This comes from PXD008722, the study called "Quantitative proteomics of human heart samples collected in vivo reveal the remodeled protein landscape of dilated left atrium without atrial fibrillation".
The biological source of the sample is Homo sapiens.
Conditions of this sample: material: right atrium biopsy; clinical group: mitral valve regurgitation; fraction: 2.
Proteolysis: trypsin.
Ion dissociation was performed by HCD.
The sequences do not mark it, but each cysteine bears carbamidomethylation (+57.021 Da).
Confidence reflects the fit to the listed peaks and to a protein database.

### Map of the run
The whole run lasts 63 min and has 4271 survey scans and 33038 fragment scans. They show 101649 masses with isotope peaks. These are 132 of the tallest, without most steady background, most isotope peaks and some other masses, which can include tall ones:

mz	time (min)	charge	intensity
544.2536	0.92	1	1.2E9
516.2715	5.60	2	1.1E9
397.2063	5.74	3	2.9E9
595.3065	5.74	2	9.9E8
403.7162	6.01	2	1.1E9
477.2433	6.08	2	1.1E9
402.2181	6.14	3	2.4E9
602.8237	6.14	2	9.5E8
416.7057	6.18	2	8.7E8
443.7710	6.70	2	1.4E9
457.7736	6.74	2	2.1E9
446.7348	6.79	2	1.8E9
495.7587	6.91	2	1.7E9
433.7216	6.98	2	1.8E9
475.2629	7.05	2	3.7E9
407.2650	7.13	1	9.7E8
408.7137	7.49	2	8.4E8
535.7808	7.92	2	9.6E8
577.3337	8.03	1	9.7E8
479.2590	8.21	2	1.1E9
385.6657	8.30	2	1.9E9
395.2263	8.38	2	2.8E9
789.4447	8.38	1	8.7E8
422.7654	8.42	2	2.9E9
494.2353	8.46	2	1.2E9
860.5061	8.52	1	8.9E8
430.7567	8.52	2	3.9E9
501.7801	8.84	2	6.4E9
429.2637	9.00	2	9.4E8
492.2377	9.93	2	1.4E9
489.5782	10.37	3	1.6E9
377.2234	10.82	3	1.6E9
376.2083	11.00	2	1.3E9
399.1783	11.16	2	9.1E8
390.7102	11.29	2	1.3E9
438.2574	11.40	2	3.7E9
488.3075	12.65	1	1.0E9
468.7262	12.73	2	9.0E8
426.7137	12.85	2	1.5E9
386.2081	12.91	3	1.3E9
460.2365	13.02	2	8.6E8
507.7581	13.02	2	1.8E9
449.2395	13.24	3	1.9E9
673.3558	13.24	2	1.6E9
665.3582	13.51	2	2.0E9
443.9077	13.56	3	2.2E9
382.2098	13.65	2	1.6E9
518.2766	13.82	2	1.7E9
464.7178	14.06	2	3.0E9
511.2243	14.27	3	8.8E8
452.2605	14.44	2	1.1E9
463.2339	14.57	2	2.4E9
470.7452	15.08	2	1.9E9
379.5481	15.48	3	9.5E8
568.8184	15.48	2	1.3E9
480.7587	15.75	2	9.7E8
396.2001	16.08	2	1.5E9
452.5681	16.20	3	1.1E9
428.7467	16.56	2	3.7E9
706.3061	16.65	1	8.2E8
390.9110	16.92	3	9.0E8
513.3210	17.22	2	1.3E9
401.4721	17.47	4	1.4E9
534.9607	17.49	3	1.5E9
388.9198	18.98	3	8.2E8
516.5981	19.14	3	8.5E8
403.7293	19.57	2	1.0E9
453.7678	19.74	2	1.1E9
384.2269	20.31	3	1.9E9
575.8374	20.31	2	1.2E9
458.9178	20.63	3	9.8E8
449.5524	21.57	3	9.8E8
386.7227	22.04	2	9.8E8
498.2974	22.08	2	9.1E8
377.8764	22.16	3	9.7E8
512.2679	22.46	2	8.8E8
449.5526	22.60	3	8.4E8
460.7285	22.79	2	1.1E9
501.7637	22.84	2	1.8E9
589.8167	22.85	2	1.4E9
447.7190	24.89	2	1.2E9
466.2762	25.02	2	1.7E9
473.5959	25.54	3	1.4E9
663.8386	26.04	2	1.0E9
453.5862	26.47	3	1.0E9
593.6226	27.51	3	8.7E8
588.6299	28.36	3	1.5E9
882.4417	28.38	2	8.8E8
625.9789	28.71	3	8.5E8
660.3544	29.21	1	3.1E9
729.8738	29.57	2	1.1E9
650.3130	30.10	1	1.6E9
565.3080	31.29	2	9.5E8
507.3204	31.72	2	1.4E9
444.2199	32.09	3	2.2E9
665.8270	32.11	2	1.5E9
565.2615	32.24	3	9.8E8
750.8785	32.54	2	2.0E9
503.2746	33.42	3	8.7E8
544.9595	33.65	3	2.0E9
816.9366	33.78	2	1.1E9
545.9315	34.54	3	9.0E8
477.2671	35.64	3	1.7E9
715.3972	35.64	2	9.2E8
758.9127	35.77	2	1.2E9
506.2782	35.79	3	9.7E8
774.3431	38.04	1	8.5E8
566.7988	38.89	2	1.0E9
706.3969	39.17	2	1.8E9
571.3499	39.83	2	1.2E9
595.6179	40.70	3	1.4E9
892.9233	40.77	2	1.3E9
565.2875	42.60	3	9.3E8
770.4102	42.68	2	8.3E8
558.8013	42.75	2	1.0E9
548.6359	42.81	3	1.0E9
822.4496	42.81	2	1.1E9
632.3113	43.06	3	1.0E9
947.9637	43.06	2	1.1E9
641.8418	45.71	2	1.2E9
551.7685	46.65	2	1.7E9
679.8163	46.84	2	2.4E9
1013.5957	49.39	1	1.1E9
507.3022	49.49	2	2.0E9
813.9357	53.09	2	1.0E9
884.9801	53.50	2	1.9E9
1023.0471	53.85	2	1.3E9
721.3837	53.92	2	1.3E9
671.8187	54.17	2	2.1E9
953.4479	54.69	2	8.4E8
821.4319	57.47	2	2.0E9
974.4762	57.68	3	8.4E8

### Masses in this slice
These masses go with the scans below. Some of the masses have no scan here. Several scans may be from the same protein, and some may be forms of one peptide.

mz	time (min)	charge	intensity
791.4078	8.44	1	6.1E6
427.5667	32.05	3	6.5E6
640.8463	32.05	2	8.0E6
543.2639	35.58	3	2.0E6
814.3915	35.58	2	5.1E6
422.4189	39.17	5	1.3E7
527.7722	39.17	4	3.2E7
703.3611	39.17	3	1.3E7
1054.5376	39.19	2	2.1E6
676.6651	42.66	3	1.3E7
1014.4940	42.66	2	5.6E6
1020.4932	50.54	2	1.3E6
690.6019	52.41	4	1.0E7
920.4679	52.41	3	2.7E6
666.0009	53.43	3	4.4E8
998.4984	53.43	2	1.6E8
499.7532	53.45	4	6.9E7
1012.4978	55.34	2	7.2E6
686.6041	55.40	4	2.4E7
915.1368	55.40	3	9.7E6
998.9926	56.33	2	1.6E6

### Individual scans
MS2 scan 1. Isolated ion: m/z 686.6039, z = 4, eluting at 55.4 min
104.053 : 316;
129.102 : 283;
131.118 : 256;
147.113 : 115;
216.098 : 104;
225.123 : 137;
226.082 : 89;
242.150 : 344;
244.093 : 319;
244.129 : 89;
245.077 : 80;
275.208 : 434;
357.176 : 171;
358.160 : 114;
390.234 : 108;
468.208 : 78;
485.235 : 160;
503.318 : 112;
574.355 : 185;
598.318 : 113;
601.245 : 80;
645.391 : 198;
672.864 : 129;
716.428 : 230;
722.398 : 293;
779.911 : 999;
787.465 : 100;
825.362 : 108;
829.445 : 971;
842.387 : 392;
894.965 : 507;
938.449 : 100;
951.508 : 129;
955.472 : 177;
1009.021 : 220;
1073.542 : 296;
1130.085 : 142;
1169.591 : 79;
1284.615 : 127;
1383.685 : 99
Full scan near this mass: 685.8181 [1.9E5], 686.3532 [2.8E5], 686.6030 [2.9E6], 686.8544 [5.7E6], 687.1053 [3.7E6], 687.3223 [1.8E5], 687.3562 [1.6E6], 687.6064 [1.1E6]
Assigned peaks: 104.053 immonium M, 129.102 y1-H2O, 147.113 y1, 216.098 int(NE-CO), 225.123 b2-NH3, 226.082 int(NE-H2O), 242.150 b2, 244.093 int(NE), 244.129 int(DK), 245.077 int(ED), 275.208 y2, 357.176 int(NEI), 358.160 int(IED), 390.234 y3, 468.208 b4-NH3, 485.235 b4, 503.318 y4, 574.355 y5, 598.318 b5, 645.391 y6, 672.864 y13 2+, 716.428 y7, 722.398 y14 2+, 779.911 y15 2+, 787.465 y8, 825.362 b7-NH3, 829.445 y16 2+, 842.387 b7, 894.965 y17 2+, 938.449 b8-NH3, 951.508 y18 2+, 955.472 b8, 1009.021 y19 2+, 1073.542 y20 2+, 1130.085 y21 2+
Proposed peptide: LQNEIEDLMVDVERSNAAAAALDKK (0.99)

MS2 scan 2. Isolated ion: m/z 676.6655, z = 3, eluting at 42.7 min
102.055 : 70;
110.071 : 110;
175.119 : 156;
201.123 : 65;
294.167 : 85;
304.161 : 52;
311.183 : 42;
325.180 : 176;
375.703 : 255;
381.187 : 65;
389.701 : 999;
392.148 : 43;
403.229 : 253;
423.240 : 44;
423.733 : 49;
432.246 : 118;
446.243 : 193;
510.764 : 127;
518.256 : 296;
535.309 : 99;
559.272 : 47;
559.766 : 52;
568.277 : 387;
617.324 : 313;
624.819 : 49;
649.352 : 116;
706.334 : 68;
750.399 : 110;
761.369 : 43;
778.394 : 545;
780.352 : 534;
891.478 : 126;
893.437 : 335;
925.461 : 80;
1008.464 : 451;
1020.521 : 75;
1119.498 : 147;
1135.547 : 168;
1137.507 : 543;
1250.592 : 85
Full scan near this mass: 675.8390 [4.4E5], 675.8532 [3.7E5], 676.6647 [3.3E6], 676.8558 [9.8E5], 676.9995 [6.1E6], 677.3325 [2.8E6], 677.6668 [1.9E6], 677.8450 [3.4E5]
Assigned peaks: 102.055 immonium E, 110.071 immonium H, 175.119 y1, 294.167 b2, 304.161 y2, 325.180 b5 2+, 381.187 b6-NH3 2+, 389.701 b6 2+, 392.148 int(DLM(+31.99)), 403.229 y3, 446.243 b7 2+, 510.764 b8 2+, 518.256 y4, 535.309 b4, 559.272 b9-H2O 2+, 559.766 b9-NH3 2+, 568.277 b9 2+, 617.324 y5, 624.819 b10 2+, 649.352 b5, 706.334 b11 2+, 750.399 a6, 761.369 b6-NH3, 778.394 b6, 780.352 y6, 891.478 b7, 893.437 y7, 1008.464 y8, 1020.521 b8, 1119.498 y9-H2O, 1135.547 b9, 1137.507 y9, 1250.592 y10
Proposed peptide: HRLQNEIEDLM(+31.99)VDVER (0.90)

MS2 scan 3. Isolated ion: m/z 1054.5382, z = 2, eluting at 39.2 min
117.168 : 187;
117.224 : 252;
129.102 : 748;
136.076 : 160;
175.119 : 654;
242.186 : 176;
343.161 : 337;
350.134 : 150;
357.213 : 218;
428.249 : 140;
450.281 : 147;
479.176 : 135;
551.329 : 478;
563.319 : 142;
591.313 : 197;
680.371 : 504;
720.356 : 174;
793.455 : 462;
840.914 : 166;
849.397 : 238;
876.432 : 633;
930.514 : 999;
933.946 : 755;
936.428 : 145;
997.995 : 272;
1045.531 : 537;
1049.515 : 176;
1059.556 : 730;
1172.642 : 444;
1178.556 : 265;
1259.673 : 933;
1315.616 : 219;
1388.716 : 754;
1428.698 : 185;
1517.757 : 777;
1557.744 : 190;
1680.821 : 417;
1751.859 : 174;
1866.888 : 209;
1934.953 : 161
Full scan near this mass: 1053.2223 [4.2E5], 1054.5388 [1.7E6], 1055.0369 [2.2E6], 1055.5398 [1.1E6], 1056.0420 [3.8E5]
Assigned peaks: 136.076 immonium Y, 175.119 y1, 242.186 b2, 350.134 int(N(+0.98)AY), 357.213 b3, 428.249 b4, 450.281 y3, 479.176 int(N(+0.98)AYE), 551.329 y4, 563.319 a5, 591.313 b5, 680.371 y5, 720.356 b6, 793.455 y6, 840.914 y13 2+, 849.397 b7, 876.432 y14 2+, 930.514 y7, 933.946 y15 2+, 936.428 b8, 997.995 y16 2+, 1045.531 prec-H2O 2+, 1049.515 b9, 1059.556 y8, 1172.642 y9, 1178.556 b10, 1259.673 y10, 1315.616 b11, 1388.716 y11, 1428.698 b12, 1517.757 y12, 1557.744 b13, 1680.821 y13, 1751.859 y14, 1866.888 y15
Proposed peptide: LKN(+0.98)AYEESLEHLETFKR (0.99)

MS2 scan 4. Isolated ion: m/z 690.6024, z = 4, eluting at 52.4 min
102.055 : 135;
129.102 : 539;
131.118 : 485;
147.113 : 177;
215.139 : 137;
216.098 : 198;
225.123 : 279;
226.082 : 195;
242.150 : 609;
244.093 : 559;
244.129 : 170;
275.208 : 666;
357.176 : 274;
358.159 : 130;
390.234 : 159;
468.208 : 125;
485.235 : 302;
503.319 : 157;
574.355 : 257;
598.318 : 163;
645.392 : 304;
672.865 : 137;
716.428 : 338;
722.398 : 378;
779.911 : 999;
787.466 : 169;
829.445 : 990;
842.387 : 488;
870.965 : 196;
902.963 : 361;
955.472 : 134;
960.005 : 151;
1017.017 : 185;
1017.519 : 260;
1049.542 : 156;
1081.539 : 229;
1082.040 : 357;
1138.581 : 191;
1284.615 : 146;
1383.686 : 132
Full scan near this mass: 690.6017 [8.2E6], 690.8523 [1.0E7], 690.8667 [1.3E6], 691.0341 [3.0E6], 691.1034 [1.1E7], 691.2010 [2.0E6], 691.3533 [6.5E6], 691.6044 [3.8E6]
Compared with scan 1, this peptide measures about 15.99 Da heavier. The peaks in common include scan 1's y5, y6, y7, y8, y13 2+, y14 2+, y15 2+ and y16 2+. Shifted by that mass, divided by the ion's charge: scan 1's y17 2+ to 902.963, y19 2+ to 1017.017, y20 2+ to 1081.539.
Assigned peaks: 102.055 immonium E, 129.102 y1-H2O, 147.113 y1, 216.098 int(NE-CO), 225.123 b2-NH3, 226.082 int(NE-H2O), 242.150 b2, 244.093 int(NE), 244.129 int(DK), 275.208 y2, 357.176 int(NEI), 358.159 int(IED), 390.234 y3, 468.208 b4-NH3, 485.235 b4, 503.319 y4, 574.355 y5, 598.318 b5, 645.392 y6, 672.865 y13 2+, 716.428 y7, 722.398 y14 2+, 779.911 y15 2+, 787.466 y8, 829.445 y16 2+, 842.387 b7, 870.965 y17-CH4SO 2+, 902.963 y17 2+, 955.472 b8, 1017.017 y19 2+, 1017.519 y19 2+ 13C, 1049.542 y20-CH4SO 2+, 1081.539 y20 2+, 1082.040 y20 2+ 13C
Proposed peptide: LQNEIEDLM(+15.99)VDVERSNAAAAALDKK (0.99)

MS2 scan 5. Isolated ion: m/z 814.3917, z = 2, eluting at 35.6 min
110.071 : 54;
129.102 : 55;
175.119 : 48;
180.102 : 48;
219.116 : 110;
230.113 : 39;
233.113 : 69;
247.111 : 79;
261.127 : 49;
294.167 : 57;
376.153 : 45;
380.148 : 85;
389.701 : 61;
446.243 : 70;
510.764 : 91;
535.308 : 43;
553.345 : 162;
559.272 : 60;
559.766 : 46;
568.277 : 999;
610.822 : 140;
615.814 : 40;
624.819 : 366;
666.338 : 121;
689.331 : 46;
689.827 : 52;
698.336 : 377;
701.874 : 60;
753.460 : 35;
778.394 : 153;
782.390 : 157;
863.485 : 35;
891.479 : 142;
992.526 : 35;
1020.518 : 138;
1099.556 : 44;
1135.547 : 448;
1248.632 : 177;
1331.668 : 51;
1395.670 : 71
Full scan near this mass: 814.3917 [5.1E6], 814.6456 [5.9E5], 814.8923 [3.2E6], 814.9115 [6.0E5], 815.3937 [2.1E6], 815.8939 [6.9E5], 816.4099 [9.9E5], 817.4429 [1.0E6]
Relative to scan 2, the neutral mass is about 400.21 Da lighter. Recurring here: scan 2's b6 2+, b7, b7 2+, b8, b8 2+, b9, b9 2+ and b10 2+. Shifted by that mass: scan 2's y6 to 380.148 (y3 here).
Assigned peaks: 110.071 immonium H, 219.116 int(M(+15.99)V-CO), 233.113 y2, 247.111 int(M(+15.99)V), 261.127 int(LM(+15.99)), 294.167 b2, 376.153 int(DLM(+15.99)), 380.148 y3, 389.701 b6 2+, 446.243 b7 2+, 510.764 b8 2+, 535.308 b4, 559.272 b9-H2O 2+, 559.766 b9-NH3 2+, 568.277 b9 2+, 615.814 b10-H2O 2+, 624.819 b10 2+, 689.331 b11-H2O 2+, 689.827 b11-NH3 2+, 698.336 b11 2+, 778.394 b6, 782.390 prec-CH4SO 2+, 863.485 a7, 891.479 b7, 992.526 a8, 1020.518 b8, 1135.547 b9, 1248.632 b10, 1331.668 b11-CH4SO, 1395.670 b11
Proposed peptide: HRLQNEIEDLM(+15.99)VD (0.99)

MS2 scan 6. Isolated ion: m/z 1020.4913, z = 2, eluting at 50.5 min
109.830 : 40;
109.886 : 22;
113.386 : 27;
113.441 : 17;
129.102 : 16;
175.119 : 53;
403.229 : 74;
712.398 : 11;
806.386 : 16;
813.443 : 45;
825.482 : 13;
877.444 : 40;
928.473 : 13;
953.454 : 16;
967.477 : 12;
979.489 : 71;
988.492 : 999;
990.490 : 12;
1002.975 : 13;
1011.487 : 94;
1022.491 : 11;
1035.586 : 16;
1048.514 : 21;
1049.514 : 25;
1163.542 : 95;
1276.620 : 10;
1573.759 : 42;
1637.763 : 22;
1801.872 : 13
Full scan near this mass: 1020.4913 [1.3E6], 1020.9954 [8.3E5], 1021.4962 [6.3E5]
Assigned peaks: 175.119 y1, 403.229 y3, 806.386 b6, 813.443 y7-CH4SO, 877.444 y7, 928.473 y8-CH4SO, 988.492 prec-CH4SO 2+, 1011.487 prec-H2O 2+, 1048.514 b8, 1049.514 b8 13C, 1163.542 b9, 1276.620 b10, 1573.759 b13-CH4SO, 1637.763 b13, 1801.872 b15-CH4SO
Proposed peptide: (+27.99)-HRLQNEIEDLM(+15.99)VDVER (0.30)

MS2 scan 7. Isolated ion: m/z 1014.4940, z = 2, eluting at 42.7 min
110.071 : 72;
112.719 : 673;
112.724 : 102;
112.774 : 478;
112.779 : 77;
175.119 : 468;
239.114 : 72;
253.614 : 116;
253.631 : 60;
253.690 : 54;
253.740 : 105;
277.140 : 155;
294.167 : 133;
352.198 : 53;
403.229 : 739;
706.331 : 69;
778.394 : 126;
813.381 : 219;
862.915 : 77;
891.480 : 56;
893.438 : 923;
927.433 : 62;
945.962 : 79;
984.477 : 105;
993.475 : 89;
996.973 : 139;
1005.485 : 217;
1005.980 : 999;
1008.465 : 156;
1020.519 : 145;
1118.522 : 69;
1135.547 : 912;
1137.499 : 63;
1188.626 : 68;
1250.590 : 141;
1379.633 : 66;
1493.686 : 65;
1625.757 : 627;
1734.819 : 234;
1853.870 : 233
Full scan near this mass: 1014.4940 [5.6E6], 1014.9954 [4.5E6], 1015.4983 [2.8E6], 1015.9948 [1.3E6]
The same neutral mass as scan 2, at another charge and at about the same time. Recurring here: scan 2's b9, b11 2+, y1, y3, y7, y8, y9 and y10.
Assigned peaks: 110.071 immonium H, 175.119 y1, 277.140 b2-NH3, 294.167 b2, 403.229 y3, 706.331 b11 2+, 778.394 b6, 813.381 b13 2+, 862.915 b14 2+, 891.480 b7, 893.438 y7, 927.433 b15 2+, 945.962 y15 2+, 1005.485 prec-H2O 2+, 1005.980 prec-NH3 2+, 1008.465 y8, 1020.519 b8, 1118.522 b9-NH3, 1135.547 b9, 1137.499 y9, 1250.590 y10, 1379.633 y11, 1493.686 y12, 1625.757 b13, 1734.819 y14, 1853.870 b15
Proposed peptide: HRLQNEIEDLM(+31.99)VDVER (0.85)

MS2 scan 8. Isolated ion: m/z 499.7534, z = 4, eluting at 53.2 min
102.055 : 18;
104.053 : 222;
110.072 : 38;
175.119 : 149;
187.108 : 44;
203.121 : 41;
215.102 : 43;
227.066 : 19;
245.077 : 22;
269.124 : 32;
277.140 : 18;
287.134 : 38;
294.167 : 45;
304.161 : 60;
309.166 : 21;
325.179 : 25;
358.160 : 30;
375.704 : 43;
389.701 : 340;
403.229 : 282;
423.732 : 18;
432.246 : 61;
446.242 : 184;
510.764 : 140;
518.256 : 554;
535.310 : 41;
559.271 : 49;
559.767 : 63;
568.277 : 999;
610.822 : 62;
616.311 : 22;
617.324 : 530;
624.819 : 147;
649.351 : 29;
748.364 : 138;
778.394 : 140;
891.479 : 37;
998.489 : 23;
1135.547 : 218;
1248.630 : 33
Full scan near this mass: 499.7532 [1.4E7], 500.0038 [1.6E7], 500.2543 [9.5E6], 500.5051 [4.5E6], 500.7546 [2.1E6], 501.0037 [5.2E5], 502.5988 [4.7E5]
Relative to scan 7, this peptide measures about 31.99 Da lighter. Recurring here: that scan's b2, b6, b7, b9, y1 and y3.
Assigned peaks: 102.055 immonium E, 104.053 immonium M, 110.072 immonium H, 175.119 y1, 187.108 int(VD-CO), 215.102 int(VD), 227.066 int(ED-H2O), 245.077 int(ED), 277.140 b2-NH3, 287.134 y2-NH3, 294.167 b2, 304.161 y2, 309.166 y5 2+, 325.179 b5 2+, 358.160 int(IED), 389.701 b6 2+, 403.229 y3, 446.242 b7 2+, 510.764 b8 2+, 518.256 y4, 535.310 b4, 559.271 b9-H2O 2+, 559.767 b9-NH3 2+, 568.277 b9 2+, 616.311 b10-NH3 2+, 617.324 y5, 624.819 b10 2+, 649.351 b5, 748.364 y6, 778.394 b6, 891.479 b7, 1135.547 b9, 1248.630 b10
Proposed peptide: HRLQNEIEDLMVDVER (0.99)

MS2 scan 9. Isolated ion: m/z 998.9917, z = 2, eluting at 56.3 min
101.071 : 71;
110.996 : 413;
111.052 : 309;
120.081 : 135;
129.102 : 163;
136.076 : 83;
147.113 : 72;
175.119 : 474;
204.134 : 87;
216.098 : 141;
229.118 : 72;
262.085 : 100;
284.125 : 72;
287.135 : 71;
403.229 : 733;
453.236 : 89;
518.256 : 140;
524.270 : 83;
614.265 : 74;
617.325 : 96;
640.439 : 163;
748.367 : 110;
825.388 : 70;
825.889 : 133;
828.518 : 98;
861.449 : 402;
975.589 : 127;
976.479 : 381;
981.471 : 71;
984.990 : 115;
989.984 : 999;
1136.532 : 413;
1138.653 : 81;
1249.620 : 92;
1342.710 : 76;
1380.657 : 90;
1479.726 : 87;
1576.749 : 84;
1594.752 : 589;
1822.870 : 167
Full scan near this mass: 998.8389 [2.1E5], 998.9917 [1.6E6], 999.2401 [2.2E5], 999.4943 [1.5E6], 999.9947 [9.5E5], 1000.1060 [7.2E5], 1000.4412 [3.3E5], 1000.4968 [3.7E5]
Assigned peaks: 175.119 y1, 229.118 int(DL), 287.135 y2-NH3, 403.229 y3, 518.256 y4, 617.325 y5, 748.367 y6, 861.449 y7, 976.479 y8, 989.984 prec-H2O 2+, 1136.532 b9, 1249.620 b10, 1380.657 b11, 1479.726 b12, 1576.749 b13-H2O, 1594.752 b13, 1822.870 b15
Proposed peptide: HRLQ(+0.98)NEIEDLMVDVER (0.25); HRLQN(+0.98)EIEDLMVDVER (0.15)

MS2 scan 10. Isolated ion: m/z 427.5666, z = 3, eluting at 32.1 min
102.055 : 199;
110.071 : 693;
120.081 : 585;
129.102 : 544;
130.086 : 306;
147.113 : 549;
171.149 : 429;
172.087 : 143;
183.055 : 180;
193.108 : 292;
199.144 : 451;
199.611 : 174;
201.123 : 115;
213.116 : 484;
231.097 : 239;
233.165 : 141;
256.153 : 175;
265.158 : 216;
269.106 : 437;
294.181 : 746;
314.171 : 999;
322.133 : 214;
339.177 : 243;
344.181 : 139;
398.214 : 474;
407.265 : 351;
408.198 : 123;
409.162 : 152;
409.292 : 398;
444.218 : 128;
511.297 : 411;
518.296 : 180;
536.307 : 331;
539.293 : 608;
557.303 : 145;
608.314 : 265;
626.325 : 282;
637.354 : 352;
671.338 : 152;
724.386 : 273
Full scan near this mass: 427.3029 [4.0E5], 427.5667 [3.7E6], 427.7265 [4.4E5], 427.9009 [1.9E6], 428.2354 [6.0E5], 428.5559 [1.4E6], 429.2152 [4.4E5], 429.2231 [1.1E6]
Assigned peaks: 102.055 a1, 120.081 immonium F, 129.102 y1-H2O, 130.086 y1-NH3, 147.113 y1, 294.181 y2, 339.177 b3-H2O, 344.181 int(TEL), 407.265 y3, 444.218 b4, 518.296 y4-H2O, 536.307 y4, 539.293 b5-H2O, 557.303 b5, 626.325 b6-H2O, 637.354 y5, 724.386 y6
Proposed peptide: EARSLSTELFK (0.99)

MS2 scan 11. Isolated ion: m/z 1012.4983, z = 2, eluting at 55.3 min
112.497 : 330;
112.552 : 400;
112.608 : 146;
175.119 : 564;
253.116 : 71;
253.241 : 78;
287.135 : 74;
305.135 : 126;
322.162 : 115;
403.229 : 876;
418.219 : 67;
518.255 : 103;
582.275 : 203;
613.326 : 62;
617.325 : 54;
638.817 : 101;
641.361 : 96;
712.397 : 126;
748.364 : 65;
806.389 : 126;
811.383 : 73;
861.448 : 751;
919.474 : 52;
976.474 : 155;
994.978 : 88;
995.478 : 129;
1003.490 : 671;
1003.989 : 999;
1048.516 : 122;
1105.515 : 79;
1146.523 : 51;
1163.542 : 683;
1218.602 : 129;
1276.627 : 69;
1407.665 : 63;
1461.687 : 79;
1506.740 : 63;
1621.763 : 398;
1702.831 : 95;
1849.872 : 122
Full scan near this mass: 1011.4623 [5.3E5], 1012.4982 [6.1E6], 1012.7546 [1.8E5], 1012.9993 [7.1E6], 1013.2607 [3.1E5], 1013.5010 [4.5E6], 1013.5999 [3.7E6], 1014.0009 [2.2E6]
Against scan 8, the neutral mass is about 28.00 Da heavier. The peaks in common include scan 8's y1, y3, y4, y5 and y6. Moved by the same mass, divided by the ion's charge: that scan's b2 to 322.162, b6 to 806.389, b7 to 919.474, b9 to 1163.542, b9 2+ to 582.275.
Assigned peaks: 175.119 y1, 287.135 y2-NH3, 305.135 b2-NH3, 322.162 b2, 403.229 y3, 418.219 b3-NH3, 518.255 y4, 582.275 b9 2+, 617.325 y5, 638.817 b10 2+, 748.364 y6, 806.389 b6, 811.383 b13 2+, 861.448 y7, 919.474 b7, 976.474 y8, 1003.490 prec-H2O 2+, 1003.989 prec-NH3 2+, 1048.516 b8, 1105.515 y9, 1146.523 b9-NH3, 1163.542 b9, 1218.602 y10, 1276.627 b10, 1407.665 b11, 1461.687 y12, 1506.740 b12, 1621.763 b13, 1702.831 y14, 1849.872 b15
Proposed peptide: (+27.99)-HRLQNEIEDLMVDVER (0.80)

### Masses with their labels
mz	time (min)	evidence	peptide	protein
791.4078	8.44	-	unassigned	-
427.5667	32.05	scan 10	EARSLSTELFK	MYH6 (or a close relative)
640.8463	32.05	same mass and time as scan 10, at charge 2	EARSLSTELFK	MYH6 (or a close relative)
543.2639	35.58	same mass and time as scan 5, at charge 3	HRLQNEIEDLM(+15.99)VD	MYH6 (or a close relative)
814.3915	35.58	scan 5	HRLQNEIEDLM(+15.99)VD	MYH6 (or a close relative)
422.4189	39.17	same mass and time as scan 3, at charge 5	LKN(+0.98)AYEESLEHLETFKR	MYH6 (or a close relative)
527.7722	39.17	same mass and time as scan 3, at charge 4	LKN(+0.98)AYEESLEHLETFKR	MYH6 (or a close relative)
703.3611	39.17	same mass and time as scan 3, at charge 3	LKN(+0.98)AYEESLEHLETFKR	MYH6 (or a close relative)
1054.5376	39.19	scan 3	LKN(+0.98)AYEESLEHLETFKR	MYH6 (or a close relative)
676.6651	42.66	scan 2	HRLQNEIEDLM(+31.99)VDVER	MYH6 (or a close relative)
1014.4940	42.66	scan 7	HRLQNEIEDLM(+31.99)VDVER	MYH6 (or a close relative)
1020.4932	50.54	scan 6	(+27.99)-HRLQNEIEDLM(+15.99)VDVER (only a guess)	MYH6 (or a close relative), if the peptide is right
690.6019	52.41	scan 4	LQNEIEDLM(+15.99)VDVERSNAAAAALDKK	MYH6 (or a close relative)
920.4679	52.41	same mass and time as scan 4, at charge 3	LQNEIEDLM(+15.99)VDVERSNAAAAALDKK	MYH6 (or a close relative)
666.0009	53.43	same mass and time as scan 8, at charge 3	HRLQNEIEDLMVDVER	MYH6 (or a close relative)
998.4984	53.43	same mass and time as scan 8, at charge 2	HRLQNEIEDLMVDVER	MYH6 (or a close relative)
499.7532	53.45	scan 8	HRLQNEIEDLMVDVER	MYH6 (or a close relative)
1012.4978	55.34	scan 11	(+27.99)-HRLQNEIEDLMVDVER (uncertain)	MYH6 (or a close relative), if the peptide is right
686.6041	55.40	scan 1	LQNEIEDLMVDVERSNAAAAALDKK	MYH6 (or a close relative)
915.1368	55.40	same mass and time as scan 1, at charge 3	LQNEIEDLMVDVERSNAAAAALDKK	MYH6 (or a close relative)
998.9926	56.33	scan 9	HRLQ(+0.98)NEIEDLMVDVER (only a guess)	MYH6 (or a close relative), if the peptide is right

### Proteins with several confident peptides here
- Scans 1, 2, 3, 4, 5, 7, 8 and 10: 5 peptides of Myosin-6 (MYH6, P13533). These scans cover residues 1421-1447 and 1475-1502 of its 1939 residues. Each could also come from a close relative. Scans 6, 9 and 11 may belong here too.